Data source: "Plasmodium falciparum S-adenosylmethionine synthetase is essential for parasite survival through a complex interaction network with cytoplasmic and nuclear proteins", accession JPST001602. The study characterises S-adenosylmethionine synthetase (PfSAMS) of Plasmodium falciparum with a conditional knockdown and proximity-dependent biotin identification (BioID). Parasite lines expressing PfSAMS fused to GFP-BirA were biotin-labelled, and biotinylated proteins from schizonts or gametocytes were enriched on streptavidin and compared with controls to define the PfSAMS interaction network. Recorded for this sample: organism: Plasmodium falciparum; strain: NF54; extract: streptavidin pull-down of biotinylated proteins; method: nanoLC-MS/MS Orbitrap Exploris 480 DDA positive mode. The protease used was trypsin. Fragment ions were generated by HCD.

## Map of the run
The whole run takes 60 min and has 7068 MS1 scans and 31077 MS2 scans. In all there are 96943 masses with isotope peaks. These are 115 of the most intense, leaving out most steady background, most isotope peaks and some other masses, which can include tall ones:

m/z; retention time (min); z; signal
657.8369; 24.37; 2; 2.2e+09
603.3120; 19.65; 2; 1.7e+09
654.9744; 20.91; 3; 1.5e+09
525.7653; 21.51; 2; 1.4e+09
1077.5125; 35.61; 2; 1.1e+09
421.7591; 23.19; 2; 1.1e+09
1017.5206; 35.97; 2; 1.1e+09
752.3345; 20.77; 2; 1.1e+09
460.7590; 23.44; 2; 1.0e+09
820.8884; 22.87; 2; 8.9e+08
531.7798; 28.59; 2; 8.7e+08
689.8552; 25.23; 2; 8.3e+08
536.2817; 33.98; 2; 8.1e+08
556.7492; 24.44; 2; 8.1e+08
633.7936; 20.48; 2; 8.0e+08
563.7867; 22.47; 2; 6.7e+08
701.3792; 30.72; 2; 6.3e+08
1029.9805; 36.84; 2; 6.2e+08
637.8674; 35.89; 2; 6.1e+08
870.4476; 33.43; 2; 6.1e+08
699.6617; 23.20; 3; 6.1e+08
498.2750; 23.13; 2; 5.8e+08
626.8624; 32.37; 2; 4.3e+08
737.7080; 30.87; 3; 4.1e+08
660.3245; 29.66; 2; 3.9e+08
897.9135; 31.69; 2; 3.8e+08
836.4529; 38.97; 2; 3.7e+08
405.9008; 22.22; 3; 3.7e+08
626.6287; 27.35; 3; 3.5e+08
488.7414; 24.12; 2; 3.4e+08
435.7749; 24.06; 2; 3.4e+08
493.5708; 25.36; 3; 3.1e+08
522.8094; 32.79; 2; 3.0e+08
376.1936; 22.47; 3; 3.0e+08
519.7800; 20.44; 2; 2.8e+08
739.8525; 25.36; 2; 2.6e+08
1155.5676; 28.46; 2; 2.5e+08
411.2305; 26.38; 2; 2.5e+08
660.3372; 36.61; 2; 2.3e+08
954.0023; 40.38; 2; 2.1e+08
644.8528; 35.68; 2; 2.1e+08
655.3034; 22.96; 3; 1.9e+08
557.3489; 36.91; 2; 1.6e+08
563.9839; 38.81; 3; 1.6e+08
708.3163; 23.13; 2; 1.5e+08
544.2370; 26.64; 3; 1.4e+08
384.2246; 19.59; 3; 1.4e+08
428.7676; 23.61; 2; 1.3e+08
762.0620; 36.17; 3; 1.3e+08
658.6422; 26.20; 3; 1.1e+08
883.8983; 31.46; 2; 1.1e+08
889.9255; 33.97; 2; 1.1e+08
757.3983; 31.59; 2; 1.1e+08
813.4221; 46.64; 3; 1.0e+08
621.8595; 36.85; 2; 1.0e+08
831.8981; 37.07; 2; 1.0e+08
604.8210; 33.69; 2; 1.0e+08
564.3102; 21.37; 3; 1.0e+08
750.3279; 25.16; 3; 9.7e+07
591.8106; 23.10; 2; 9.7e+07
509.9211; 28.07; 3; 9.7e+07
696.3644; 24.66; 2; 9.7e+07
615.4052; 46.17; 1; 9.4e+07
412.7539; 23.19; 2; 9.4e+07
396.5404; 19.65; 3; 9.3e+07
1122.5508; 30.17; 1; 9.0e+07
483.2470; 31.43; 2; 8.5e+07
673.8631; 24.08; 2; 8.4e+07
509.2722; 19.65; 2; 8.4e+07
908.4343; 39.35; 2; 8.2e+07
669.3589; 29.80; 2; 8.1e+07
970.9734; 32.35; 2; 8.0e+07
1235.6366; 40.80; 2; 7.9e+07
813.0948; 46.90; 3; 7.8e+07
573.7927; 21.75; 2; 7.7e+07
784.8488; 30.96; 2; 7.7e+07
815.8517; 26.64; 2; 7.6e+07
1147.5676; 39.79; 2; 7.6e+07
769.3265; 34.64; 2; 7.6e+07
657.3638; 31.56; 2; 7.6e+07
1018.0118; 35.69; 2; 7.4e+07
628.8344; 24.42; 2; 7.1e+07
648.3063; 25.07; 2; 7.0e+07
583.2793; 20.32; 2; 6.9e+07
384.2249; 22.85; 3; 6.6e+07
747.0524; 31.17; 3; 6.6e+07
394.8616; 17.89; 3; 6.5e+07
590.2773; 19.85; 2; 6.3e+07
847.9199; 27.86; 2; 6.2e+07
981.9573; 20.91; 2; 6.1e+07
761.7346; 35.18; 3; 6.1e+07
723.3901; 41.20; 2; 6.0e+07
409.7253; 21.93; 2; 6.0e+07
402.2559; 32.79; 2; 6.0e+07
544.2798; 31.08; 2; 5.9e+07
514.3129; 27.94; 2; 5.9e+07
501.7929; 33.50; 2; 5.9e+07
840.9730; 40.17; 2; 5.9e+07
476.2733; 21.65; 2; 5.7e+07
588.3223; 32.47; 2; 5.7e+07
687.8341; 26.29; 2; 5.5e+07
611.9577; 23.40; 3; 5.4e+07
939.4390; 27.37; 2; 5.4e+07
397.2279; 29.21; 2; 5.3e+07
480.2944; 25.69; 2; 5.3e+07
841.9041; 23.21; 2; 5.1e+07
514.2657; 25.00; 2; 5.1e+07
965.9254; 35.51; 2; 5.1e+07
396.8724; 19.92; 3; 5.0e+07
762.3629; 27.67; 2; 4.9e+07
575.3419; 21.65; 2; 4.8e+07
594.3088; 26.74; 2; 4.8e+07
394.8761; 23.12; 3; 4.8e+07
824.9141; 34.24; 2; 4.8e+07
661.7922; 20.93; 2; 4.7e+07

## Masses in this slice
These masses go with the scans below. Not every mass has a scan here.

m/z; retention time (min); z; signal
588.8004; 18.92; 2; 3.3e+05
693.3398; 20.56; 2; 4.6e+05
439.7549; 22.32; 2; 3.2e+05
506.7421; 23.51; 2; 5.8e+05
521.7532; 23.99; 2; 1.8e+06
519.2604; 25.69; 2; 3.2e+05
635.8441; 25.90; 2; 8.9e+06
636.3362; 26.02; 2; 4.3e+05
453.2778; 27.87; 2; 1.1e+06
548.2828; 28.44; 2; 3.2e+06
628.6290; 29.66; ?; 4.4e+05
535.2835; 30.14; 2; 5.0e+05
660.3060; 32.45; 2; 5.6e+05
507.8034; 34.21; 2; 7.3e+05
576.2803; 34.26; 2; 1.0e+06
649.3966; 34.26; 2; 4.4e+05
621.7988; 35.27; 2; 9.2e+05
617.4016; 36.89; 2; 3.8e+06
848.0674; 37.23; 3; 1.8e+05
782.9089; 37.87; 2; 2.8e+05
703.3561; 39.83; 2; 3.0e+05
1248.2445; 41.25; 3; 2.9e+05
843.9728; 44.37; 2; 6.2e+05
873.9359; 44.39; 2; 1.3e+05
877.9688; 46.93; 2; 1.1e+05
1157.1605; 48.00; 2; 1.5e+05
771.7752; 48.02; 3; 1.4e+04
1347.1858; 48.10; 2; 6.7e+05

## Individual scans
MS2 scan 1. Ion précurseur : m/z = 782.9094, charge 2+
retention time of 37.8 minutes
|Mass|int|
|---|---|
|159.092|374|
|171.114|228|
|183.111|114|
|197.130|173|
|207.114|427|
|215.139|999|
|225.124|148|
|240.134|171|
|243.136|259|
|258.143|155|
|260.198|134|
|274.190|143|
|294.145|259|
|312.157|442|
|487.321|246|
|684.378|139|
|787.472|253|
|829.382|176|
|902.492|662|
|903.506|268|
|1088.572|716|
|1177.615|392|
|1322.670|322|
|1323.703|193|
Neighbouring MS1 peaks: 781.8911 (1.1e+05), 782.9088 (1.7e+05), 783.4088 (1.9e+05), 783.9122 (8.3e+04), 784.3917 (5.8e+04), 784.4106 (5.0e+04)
ID: EISFWDSNVNLIK (confidence 99%)
Assignments:
Imm-W	159.092
a2	215.139
b2-H2O	225.124
b2	243.136
y2	260.198
b3-H2O	312.157
y4	487.321
y7	787.472
y8	902.492
y9	1088.572
y11	1322.670

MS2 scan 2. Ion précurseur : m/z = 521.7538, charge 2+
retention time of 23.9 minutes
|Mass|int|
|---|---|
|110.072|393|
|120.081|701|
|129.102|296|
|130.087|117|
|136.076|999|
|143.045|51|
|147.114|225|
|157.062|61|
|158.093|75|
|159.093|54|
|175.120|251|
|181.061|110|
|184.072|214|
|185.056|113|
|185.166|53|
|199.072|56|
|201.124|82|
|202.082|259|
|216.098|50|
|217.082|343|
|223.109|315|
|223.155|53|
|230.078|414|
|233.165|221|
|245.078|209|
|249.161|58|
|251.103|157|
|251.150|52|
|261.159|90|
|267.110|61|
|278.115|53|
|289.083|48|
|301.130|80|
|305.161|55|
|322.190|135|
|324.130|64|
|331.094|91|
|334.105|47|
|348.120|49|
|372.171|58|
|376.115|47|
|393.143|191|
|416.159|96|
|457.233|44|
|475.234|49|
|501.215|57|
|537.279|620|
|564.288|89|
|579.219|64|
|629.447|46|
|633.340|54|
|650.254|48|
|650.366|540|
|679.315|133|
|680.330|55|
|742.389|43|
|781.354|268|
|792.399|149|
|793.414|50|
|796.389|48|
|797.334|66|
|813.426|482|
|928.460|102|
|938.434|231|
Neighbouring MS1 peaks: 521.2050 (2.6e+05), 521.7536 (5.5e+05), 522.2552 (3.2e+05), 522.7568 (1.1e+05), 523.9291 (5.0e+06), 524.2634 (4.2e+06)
ID: NDYINTFR (confidence 99%)
Assignments:
Imm-F	120.081
Imm-Y	136.076
y1-NH3	158.093
y1	175.120
a2	202.082
int NT	216.098
b2	230.078
y2-NH3	305.161
y2	322.190
b3-NH3	376.115
b3	393.143
y4	537.279
y5-NH3	633.340
y5	650.366
y6	813.426
y7	928.460

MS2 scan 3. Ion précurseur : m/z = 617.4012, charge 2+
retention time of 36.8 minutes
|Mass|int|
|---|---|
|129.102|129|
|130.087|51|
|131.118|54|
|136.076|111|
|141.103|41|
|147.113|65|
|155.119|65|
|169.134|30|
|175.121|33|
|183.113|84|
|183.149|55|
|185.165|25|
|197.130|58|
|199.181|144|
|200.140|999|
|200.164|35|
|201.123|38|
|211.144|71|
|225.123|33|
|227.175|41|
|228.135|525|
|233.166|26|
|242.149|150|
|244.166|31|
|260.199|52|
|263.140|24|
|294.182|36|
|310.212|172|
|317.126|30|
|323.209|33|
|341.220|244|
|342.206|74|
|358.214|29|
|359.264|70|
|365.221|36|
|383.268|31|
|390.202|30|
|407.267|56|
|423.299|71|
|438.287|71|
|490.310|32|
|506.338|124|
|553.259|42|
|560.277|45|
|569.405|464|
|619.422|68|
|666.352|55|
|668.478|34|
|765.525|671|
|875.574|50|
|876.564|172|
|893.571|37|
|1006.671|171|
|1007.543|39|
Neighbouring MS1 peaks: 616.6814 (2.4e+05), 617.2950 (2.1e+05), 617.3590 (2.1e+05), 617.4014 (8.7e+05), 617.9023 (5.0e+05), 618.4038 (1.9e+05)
ID: NILQPVPIVIK (confidence 99%)
Assignments:
y1-H2O	129.102
y1-NH3	130.087
y1	147.113
int PV-CO	169.134
int PI-CO	183.149
int PV	197.130
int IL-CO	199.181
a2	200.140
int PI	211.144
int IL	227.175
b2	228.135
int LQ	242.149
y2	260.199
int PVP	294.182
int VPI	310.212
b3-H2O	323.209
b3	341.220
y3	359.264
y7 2+	383.268
int PVPI	407.267
int PIVI	423.299
int PVPIV	506.338
y5	569.405
int PVPIVI	619.422
y6	668.478
y7	765.525
y8-NH3	876.564
y9	1006.671

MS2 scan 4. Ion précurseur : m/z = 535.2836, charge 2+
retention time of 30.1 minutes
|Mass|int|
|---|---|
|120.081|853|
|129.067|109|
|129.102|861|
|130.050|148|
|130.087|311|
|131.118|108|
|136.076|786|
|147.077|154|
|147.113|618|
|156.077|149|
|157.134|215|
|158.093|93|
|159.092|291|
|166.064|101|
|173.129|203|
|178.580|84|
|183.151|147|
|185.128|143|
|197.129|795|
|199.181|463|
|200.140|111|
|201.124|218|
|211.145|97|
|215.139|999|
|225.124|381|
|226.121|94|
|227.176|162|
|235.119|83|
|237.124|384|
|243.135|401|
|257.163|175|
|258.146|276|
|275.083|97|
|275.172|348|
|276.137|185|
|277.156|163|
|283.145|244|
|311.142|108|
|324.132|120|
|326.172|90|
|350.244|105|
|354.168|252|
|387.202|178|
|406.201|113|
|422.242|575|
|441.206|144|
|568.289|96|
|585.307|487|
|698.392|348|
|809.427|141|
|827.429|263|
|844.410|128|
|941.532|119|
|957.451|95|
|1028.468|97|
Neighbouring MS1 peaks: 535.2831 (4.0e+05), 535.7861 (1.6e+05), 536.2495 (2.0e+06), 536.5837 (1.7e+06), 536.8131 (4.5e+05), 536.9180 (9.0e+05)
ID: ELELYFQK (confidence 99%)
Assignments:
Imm-F	120.081
y1-H2O	129.102
y1-NH3	130.087
Imm-Y	136.076
y1	147.113
a2	215.139
b2-H2O	225.124
b2	243.135
y2-H2O	257.163
y2-NH3	258.146
y2	275.172
int FQ	276.137
int LY	277.156
int YF-CO	283.145
int YF	311.142
b3-H2O	354.168
int ELY	406.201
y3	422.242
y4	585.307
y5	698.392
y6-H2O	809.427
y6	827.429

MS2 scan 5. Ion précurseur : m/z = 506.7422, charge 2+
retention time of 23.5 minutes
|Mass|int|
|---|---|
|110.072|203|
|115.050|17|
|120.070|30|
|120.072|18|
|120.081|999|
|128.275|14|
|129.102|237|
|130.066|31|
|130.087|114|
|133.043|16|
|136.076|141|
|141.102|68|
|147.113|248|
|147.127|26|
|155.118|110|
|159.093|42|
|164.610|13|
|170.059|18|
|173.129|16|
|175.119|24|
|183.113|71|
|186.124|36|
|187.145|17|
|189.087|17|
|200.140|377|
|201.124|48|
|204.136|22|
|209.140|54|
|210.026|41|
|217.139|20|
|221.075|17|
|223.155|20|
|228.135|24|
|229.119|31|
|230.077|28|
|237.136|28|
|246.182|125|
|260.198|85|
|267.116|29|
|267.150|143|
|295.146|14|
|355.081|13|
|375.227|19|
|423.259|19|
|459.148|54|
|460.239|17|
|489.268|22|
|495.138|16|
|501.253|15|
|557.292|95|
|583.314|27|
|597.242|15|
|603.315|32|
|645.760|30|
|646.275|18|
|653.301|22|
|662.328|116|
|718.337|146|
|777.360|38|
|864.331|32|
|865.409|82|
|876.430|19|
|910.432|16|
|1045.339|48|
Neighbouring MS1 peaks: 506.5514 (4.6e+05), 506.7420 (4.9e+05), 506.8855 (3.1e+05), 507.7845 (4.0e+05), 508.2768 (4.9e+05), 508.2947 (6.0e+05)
ID: FFDNNDLK (confidence 99%)
Assignments:
Imm-F	120.081
y1-H2O	129.102
y1-NH3	130.087
y1	147.113
int DL-CO	201.124
int DL	229.119
int DN	230.077
y2	260.198
a2	267.150
b2	295.146
y3	375.227
int DNND	459.148
y4	489.268
y5	603.315
y6	718.337
y7	865.409

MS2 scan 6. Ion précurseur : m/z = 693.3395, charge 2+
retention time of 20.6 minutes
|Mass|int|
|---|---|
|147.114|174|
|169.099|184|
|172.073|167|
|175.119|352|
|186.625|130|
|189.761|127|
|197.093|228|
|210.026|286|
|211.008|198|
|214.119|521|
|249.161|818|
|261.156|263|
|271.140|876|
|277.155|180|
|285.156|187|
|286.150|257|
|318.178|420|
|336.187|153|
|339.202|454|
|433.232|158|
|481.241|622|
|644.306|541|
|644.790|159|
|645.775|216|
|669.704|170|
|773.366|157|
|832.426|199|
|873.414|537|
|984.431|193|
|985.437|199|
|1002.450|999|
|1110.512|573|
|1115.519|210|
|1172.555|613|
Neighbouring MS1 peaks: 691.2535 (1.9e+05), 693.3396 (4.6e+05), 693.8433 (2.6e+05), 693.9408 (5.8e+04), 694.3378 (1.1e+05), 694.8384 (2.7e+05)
ID: VNGIETQYYGNK (confidence 99%)
Assignments:
y1	147.114
int NG	172.073
b2-NH3	197.093
b2	214.119
y2	261.156
b3	271.140
int NGI	285.156
y3	318.178
y4	481.241
y5	644.306
y7	873.414
y8-H2O	984.431
y8-NH3	985.437
y8	1002.450
y10	1172.555

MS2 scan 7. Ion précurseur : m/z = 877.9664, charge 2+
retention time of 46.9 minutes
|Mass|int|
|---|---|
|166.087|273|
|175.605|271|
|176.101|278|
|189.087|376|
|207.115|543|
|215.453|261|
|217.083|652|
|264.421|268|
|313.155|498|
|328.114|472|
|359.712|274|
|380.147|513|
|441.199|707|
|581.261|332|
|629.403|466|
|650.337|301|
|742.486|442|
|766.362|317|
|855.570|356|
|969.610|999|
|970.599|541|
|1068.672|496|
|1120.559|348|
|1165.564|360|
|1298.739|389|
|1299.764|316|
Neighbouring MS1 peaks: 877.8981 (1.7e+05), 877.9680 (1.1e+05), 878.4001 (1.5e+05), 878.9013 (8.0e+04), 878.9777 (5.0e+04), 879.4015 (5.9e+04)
ID: LDNNDDVNIIDILLR (confidence 90%)
Assignments:
y5	629.403
y6	742.486
y7	855.570
y8	969.610
y9	1068.672
y11	1298.739

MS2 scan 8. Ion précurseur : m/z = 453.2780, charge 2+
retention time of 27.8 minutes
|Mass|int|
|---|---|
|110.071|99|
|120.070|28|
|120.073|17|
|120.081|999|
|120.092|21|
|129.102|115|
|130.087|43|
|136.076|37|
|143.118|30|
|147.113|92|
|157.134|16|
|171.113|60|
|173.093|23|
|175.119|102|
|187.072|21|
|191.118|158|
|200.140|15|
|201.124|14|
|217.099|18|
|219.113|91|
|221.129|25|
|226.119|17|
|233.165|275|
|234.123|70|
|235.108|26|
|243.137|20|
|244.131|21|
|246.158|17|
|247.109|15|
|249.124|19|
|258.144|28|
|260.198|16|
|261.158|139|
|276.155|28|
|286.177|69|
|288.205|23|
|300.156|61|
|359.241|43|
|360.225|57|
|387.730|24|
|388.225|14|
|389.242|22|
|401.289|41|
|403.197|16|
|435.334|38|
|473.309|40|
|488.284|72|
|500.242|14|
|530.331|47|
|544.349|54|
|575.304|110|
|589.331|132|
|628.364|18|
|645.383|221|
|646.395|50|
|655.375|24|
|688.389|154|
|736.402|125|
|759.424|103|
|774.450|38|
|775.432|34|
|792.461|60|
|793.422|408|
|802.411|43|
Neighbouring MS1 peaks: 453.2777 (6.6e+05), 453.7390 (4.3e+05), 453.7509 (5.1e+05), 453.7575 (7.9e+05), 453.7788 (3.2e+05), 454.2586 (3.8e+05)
ID: LFTALVNK (confidence 99%)
Assignments:
Imm-F	120.081
y1-H2O	129.102
y1-NH3	130.087
y1	147.113
int TA	173.093
int FT-CO	221.129
a2	233.165
y2-NH3	244.131
int FT	249.124
b2	261.158
int TAL	286.177
y3	360.225
y7-H2O 2+	387.730
y7-NH3 2+	388.225
y4	473.309
y5	544.349
y6-NH3	628.364
y7-H2O	774.450
y7-NH3	775.432
y7	792.461
Probable second peptide in the scan: IGFTELAR [z=2] - b2 171.113, y1 175.119, y2 246.158, y3 359.241, y4 488.284, y5 589.331, y6 736.402, y7 793.422

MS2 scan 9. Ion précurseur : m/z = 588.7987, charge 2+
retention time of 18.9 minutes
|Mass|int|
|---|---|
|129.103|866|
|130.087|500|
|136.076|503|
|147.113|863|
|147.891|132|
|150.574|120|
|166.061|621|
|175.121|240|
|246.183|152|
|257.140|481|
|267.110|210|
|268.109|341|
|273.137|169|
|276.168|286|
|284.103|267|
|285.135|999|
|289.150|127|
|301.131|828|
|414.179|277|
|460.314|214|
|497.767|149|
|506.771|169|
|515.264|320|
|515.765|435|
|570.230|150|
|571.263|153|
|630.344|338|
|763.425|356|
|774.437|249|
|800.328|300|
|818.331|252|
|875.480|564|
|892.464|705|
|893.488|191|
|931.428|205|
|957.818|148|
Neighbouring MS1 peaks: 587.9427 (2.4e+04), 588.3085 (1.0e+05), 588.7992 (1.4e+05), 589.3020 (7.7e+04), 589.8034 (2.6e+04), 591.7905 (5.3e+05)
ID: FHESTDTLVK (confidence 99%)
Assignments:
y1-H2O	129.103
y1-NH3	130.087
y1	147.113
y2	246.183
a2	257.140
int HE	267.110
b2	285.135
b3	414.179
y4	460.314
y9 2+	515.264
y7	763.425
b7-H2O	800.328
b7	818.331
y8	892.464
b8	931.428

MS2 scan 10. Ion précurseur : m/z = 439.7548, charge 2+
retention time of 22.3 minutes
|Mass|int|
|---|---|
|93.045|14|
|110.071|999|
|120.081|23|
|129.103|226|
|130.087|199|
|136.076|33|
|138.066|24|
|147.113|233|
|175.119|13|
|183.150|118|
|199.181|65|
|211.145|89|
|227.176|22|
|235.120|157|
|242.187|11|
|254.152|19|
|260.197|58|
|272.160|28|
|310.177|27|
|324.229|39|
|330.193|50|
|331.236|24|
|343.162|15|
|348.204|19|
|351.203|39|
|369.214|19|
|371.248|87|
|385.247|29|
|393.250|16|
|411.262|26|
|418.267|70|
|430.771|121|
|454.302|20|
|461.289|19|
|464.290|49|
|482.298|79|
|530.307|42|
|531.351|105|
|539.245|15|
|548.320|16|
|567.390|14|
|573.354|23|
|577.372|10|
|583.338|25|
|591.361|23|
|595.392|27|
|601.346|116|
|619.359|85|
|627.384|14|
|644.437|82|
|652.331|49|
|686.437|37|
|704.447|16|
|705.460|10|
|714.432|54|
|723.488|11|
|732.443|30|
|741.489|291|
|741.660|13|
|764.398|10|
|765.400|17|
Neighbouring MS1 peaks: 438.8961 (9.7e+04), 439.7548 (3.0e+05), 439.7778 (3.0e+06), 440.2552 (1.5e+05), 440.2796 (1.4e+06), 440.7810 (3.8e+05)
ID: IIINDYK (confidence 50%) / LLNDYIK (confidence 25%) / LLYDNLK (confidence 20%)
Assignments (top candidate):
y1-H2O	129.103
y1-NH3	130.087
Imm-Y	136.076
y1	147.113
a2	199.181
b2	227.176
y2	310.177
b4	454.302
y4	539.245
y5	652.331
Probable second peptide in the scan: HPIISALK [z=2] - b2 235.120, y2 260.197, y3 331.236, b3 348.204, y4 418.267, b4 461.289, y5 531.351, b5 548.320, b6 619.359, y6 644.437, b7 732.443, y7 741.489

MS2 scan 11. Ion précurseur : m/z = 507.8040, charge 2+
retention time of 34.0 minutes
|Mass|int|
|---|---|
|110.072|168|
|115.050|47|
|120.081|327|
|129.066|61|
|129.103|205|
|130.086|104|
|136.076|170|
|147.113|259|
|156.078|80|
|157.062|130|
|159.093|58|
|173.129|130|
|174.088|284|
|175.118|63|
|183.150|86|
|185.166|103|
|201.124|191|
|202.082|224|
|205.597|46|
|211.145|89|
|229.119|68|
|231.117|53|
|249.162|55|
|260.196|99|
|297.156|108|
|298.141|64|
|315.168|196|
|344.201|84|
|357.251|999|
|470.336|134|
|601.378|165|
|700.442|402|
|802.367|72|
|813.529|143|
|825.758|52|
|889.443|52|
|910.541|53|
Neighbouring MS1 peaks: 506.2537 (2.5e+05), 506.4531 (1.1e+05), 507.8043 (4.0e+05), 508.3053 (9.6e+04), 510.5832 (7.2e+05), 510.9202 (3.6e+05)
ID: NSLVMIPLK (confidence 99%)
Assignments:
y1-H2O	129.103
y1-NH3	130.086
y1	147.113
int SL-CO	173.129
a2	174.088
int IP-CO	183.150
int SL	201.124
b2	202.082
int IP	211.145
int VM	231.117
y2	260.196
b3-H2O	297.156
b3-NH3	298.141
b3	315.168
int LVM	344.201
y3	357.251
y4	470.336
y5	601.378
y6	700.442
y7	813.529

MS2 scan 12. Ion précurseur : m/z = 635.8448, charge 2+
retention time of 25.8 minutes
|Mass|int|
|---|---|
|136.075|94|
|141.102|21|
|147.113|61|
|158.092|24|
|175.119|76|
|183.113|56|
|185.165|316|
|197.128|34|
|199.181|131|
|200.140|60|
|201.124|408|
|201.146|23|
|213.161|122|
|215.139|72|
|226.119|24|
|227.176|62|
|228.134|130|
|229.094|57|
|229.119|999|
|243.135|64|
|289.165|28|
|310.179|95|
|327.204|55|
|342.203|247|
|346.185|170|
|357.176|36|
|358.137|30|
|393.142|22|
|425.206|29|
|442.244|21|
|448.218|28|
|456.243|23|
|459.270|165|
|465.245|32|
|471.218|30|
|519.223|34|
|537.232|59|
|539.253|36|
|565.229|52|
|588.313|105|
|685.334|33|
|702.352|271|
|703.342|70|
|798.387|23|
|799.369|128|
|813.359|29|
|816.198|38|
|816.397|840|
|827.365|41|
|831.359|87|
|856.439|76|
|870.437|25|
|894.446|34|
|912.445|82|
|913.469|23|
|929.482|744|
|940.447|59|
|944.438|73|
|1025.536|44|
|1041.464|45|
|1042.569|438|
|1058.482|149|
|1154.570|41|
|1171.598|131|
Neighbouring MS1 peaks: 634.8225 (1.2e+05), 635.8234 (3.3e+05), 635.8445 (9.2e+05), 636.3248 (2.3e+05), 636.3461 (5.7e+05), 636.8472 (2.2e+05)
ID: VEILNNELGNR (confidence 99%)
Assignments:
y1-NH3	158.092
y1	175.119
int IL-CO	199.181
int LN-CO	200.140
a2	201.124
int EI-CO	215.139
int IL	227.176
int LN	228.134
int NN	229.094
b2	229.119
int EI	243.135
y2	289.165
b3	342.203
y3	346.185
int NEL	357.176
int NNE	358.137
y4-NH3	442.244
y8-H2O 2+	456.243
y4	459.270
y8 2+	465.245
int LNNE	471.218
y5	588.313
y6-NH3	685.334
y6	702.352
y7-H2O	798.387
y7-NH3	799.369
y7	816.397
y8-NH3	912.445
y8	929.482
y9-NH3	1025.536
y9	1042.569
y10-NH3	1154.570
y10	1171.598

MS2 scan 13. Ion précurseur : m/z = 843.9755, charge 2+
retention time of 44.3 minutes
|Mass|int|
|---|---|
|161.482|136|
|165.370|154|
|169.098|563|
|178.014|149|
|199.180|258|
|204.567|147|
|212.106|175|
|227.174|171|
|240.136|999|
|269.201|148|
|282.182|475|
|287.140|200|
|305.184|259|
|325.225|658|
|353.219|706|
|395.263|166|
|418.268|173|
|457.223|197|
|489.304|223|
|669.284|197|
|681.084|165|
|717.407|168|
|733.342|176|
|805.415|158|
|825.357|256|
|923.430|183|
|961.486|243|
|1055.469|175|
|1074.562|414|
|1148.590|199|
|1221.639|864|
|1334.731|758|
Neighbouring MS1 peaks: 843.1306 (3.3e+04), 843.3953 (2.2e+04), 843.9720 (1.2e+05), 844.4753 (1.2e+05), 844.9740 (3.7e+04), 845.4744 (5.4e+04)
ID: APAIIFIDELDAIGTK (confidence 99%)
Assignments:
b2	169.098
int II-CO	199.180
int II	227.174
b3	240.136
int PAI	282.182
y3	305.184
a4	325.225
b4	353.219
int PAII	395.263
y4	418.268
y5	489.304
y7	717.407
y9	961.486
y10	1074.562
y11	1221.639
y12	1334.731

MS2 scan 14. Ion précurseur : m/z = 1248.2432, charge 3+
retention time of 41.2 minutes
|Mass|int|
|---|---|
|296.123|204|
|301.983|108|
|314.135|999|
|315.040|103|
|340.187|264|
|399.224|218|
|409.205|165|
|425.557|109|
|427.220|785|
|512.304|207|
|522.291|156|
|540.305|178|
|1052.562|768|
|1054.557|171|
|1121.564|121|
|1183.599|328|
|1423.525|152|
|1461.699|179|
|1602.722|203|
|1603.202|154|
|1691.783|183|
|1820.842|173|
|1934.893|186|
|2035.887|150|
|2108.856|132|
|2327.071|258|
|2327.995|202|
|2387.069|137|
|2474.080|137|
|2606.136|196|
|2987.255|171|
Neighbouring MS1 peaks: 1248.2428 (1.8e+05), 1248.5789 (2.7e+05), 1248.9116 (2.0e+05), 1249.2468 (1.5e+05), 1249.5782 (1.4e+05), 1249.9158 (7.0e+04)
ID: SPELIGAGDQGIMFGYATDETENYMPLTHHYATL (confidence 90%)
Assignments:
b3-H2O	296.123
b3	314.135
int PEL	340.187
a4	399.224
b4-H2O	409.205
b4	427.220
b5-H2O	522.291
b5	540.305
y9	1052.562
b12-NH3	1121.564
y10	1183.599
y16	1934.893
y17	2035.887
y20	2327.071
y21	2474.080

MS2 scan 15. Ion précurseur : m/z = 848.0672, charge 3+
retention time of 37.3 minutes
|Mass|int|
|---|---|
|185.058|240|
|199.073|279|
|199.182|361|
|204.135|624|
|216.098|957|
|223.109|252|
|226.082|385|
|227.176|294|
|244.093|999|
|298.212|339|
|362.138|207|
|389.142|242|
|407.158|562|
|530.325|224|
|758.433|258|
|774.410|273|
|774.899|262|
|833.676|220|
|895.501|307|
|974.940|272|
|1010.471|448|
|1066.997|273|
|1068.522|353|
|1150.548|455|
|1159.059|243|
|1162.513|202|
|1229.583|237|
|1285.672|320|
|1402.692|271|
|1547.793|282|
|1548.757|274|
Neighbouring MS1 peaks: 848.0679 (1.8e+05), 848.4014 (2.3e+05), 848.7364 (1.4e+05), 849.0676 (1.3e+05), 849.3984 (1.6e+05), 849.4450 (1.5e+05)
ID: NEYSGDESIDFYNLHDIINVGK (confidence 90%)
Assignments:
int II-CO	199.182
y2	204.135
a2	216.098
b2-H2O	226.082
int II	227.176
b2	244.093
b3-H2O	389.142
b3	407.158
y5	530.325
y7	758.433
y13 2+	774.410
y8	895.501
y19 2+	1068.522
y13	1547.793

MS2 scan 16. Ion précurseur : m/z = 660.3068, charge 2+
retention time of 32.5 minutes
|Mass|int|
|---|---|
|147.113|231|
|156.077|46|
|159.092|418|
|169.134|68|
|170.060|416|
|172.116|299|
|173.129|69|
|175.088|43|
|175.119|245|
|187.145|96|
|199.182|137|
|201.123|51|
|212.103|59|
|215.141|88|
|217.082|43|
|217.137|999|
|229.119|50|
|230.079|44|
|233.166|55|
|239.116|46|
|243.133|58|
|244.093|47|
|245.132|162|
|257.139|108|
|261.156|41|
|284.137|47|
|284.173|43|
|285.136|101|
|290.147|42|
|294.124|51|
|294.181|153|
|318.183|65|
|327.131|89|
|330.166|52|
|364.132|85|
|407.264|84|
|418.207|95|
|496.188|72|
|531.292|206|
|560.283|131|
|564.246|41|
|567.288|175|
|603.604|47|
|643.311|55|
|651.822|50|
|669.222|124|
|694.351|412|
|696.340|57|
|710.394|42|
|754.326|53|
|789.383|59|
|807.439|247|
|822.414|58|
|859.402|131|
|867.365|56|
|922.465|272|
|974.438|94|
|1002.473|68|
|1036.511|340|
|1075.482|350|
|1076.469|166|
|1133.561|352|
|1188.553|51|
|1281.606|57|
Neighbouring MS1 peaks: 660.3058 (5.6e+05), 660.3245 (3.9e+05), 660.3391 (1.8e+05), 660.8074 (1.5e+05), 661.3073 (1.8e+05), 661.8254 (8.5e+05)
ID: MITDYC[+57.0215]EIFK (confidence 99%)
Assignments:
y1	147.113
a2	217.137
b2	245.132
y2	294.181
a3	318.183
int ITD	330.166
y3	407.264
y5	696.340
y6	859.402
y7	974.438
y8	1075.482
y9	1188.553

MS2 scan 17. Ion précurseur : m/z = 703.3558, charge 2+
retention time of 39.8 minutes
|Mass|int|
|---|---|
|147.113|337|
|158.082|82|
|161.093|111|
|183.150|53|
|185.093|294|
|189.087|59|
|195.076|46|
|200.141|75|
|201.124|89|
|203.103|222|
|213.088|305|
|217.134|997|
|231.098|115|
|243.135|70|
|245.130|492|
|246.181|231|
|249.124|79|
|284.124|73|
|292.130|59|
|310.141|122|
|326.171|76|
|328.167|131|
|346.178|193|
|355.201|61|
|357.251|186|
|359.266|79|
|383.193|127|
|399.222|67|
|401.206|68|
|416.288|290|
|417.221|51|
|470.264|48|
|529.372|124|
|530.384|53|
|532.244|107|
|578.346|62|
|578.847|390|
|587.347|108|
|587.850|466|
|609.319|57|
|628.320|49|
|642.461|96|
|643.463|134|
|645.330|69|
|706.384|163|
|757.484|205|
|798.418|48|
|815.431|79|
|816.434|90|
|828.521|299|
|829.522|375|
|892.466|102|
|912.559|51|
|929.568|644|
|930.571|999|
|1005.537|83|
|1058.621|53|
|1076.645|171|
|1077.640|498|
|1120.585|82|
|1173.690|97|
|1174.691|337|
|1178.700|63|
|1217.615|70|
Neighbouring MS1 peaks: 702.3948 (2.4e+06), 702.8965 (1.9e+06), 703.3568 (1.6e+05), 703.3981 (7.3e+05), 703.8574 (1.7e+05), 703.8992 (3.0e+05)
ID: TSPDLWSFDPLK (confidence 90%)
Assignments:
y1	147.113
a2	161.093
b2	189.087
y3	357.251
y10 2+	609.319
y6	706.384
y7	892.466
y8	1005.537
y9	1120.585
y10	1217.615
Probable second peptide in the scan: ETPFTADLIGIVK [z=2] - b2 231.098, y2 246.181, y3 359.266, y4 416.288, y5 529.372, y6 642.461, y7 757.484, y8 828.521, y9 929.568, y10 1076.645, y11 1173.690

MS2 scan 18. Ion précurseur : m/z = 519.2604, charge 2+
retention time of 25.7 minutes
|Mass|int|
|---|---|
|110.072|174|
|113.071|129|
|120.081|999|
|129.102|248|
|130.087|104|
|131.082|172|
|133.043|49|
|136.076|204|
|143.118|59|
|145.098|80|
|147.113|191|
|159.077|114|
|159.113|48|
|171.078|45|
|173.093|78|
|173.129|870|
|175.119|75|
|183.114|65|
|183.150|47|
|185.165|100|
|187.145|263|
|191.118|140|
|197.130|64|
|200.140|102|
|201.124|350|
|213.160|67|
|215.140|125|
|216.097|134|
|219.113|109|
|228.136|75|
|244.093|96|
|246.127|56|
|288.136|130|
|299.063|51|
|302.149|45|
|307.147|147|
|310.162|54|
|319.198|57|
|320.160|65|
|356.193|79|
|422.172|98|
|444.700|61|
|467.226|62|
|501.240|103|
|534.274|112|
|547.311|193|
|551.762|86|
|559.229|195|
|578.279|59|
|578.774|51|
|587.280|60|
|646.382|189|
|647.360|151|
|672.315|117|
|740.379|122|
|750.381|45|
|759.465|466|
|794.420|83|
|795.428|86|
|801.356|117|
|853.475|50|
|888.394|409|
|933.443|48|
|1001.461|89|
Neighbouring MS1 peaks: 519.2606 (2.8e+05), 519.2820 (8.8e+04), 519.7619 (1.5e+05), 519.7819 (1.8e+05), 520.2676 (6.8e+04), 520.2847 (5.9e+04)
ID: NEFINIC[+57.0215]K (confidence 99%)
Assignments:
Imm-F	120.081
y1-H2O	129.102
y1-NH3	130.087
Imm-C(cam)	133.043
y1	147.113
a2	216.097
b2	244.093
y2	307.147
y4	534.274
y5	647.360
y6	794.420
y6 isotope	795.428

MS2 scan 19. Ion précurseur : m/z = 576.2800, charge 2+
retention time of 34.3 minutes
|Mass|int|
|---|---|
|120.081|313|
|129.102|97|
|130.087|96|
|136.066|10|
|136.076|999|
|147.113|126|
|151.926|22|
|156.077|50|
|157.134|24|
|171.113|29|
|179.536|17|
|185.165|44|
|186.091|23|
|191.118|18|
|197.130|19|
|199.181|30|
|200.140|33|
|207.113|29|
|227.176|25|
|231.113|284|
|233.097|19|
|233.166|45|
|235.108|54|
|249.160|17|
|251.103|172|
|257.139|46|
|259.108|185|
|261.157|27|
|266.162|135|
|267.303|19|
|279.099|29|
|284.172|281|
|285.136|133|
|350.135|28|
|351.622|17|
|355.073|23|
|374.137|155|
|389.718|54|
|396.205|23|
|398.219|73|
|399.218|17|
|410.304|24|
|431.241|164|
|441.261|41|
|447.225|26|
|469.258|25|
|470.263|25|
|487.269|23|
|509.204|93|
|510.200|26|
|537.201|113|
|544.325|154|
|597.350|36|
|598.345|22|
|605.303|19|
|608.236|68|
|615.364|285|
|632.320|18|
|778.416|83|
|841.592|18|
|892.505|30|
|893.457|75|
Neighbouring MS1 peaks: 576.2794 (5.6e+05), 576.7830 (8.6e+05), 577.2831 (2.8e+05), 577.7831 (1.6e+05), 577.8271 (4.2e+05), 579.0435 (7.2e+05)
ID: [-17.0265]-QFDYALFHK (confidence 99%)
Assignments:
Imm-F	120.081
y1-H2O	129.102
y1-NH3	130.087
Imm-Y	136.076
y1	147.113
int YA-CO	207.113
a2	231.113
int YA	235.108
int DY-CO	251.103
int FH-CO	257.139
b2	259.108
y2-H2O	266.162
int DY	279.099
y2	284.172
int FH	285.136
int DYA	350.135
b3	374.137
y6 2+	389.718
int LFH	398.219
y3	431.241
y7 2+	447.225
int ALFH	469.258
a4	509.204
b4	537.201
y4	544.325
b5	608.236
y5	615.364
y7	893.457

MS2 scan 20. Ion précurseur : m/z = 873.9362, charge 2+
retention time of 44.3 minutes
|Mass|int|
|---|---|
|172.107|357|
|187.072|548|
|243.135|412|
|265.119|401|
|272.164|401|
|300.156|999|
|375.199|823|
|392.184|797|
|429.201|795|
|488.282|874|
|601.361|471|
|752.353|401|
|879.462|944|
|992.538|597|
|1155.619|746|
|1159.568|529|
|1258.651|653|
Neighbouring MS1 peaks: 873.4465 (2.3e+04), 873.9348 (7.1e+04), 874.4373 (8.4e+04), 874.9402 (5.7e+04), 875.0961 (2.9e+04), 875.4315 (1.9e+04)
ID: DAIEYYIYDIINNK (confidence 99%)
Assignments:
b2	187.072
int IE	243.135
a3	272.164
b3	300.156
y3	375.199
int IYD	392.184
b4	429.201
y4	488.282
y5	601.361
y7	879.462
y8	992.538
y9	1155.619

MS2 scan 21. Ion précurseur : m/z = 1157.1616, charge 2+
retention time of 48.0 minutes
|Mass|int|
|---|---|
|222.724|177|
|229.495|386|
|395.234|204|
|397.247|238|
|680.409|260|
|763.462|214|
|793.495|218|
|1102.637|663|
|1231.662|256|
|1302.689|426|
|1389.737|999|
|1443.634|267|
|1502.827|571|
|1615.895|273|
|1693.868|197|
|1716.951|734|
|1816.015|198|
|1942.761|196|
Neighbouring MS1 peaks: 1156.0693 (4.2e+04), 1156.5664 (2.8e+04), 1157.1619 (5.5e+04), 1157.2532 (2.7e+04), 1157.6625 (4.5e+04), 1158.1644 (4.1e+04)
ID: LSPSLVTLLSAEPEIQYIALR (confidence 90%)
Assignments:
b7-H2O	680.409
b8-H2O	793.495
y9	1102.637
y10	1231.662
y11	1302.689
y12	1389.737
y13	1502.827
y14	1615.895
y15	1716.951
y16	1816.015

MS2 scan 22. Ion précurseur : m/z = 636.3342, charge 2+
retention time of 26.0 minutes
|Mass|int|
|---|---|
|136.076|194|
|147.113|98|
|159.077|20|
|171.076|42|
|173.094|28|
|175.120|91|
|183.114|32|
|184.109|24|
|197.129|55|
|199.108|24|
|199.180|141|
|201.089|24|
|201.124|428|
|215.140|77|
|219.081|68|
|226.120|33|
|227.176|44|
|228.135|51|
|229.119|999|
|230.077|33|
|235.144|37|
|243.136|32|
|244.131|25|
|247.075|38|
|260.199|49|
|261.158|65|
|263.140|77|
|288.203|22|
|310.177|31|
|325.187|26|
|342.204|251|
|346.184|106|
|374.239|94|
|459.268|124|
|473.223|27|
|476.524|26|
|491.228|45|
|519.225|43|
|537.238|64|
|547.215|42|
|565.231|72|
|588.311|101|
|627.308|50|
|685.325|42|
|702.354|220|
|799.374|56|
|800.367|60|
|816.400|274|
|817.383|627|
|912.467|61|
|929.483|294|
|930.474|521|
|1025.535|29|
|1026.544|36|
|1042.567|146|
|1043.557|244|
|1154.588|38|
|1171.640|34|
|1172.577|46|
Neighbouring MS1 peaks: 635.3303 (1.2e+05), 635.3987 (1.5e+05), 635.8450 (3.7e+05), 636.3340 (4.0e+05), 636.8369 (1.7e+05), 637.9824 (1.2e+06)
Relative to scan 12, this peptide measures about 0.98 Da heavier. Recurring here: that scan's b2, b3, y1, y3, y4, y5 and y6. Shifted by that mass: that scan's y7 to 817.383, y8 to 930.474, y9 to 1043.557.
ID: VEILN[+0.9840]NELGNR (confidence 98%)
Assignments:
y1	175.120
int IL-CO	199.180
a2	201.124
int EI-CO	215.140
int IL	227.176
b2	229.119
int N[+0.9840]N	230.077
int EI	243.136
b3	342.204
y3	346.184
y4	459.268
y5	588.311
y6-NH3	685.325
y6	702.354
y7-H2O	799.374
y7	817.383
y8	930.474
y9-H2O	1025.535
y9-H2O isotope	1026.544
y9	1043.557
y10-H2O	1154.588

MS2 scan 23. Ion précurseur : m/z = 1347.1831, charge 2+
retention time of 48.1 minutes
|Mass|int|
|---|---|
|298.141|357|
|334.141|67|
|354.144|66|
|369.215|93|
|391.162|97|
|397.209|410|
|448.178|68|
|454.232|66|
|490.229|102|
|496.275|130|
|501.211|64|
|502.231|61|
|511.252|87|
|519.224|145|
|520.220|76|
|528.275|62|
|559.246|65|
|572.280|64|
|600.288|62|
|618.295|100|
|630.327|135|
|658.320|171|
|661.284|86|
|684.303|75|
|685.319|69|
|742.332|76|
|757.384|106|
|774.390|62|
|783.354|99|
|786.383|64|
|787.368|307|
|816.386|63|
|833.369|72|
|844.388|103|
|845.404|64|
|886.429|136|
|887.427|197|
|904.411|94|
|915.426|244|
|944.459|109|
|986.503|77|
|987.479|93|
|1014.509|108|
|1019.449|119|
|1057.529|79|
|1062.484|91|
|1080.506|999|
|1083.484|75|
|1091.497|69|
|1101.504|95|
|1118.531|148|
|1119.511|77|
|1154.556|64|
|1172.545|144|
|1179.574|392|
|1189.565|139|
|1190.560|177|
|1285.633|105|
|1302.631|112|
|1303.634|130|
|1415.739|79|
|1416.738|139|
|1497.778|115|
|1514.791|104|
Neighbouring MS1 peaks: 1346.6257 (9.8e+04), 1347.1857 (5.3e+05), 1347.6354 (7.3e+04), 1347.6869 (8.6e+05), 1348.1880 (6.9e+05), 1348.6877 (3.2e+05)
ID: not identified

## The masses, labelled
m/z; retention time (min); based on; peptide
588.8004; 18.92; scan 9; FHESTDTLVK
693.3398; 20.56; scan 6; VNGIETQYYGNK
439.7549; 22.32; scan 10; IIINDYK (uncertain)
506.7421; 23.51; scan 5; FFDNNDLK
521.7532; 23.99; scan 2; NDYINTFR
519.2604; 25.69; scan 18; NEFINIC[+57.0215]K
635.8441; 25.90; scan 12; VEILNNELGNR
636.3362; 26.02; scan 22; VEILN[+0.9840]NELGNR
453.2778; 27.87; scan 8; LFTALVNK
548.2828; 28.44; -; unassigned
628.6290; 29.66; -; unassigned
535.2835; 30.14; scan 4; ELELYFQK
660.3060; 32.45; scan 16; MITDYC[+57.0215]EIFK
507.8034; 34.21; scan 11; NSLVMIPLK
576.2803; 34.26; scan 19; [-17.0265]-QFDYALFHK
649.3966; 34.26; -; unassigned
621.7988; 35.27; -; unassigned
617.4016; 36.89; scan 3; NILQPVPIVIK
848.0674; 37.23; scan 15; NEYSGDESIDFYNLHDIINVGK
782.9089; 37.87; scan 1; EISFWDSNVNLIK
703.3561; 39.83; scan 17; TSPDLWSFDPLK
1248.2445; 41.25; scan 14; SPELIGAGDQGIMFGYATDETENYMPLTHHYATL
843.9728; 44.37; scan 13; APAIIFIDELDAIGTK
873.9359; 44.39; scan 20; DAIEYYIYDIINNK
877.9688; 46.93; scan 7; LDNNDDVNIIDILLR
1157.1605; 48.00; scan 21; LSPSLVTLLSAEPEIQYIALR
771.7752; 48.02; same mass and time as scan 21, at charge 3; LSPSLVTLLSAEPEIQYIALR
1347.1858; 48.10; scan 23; unassigned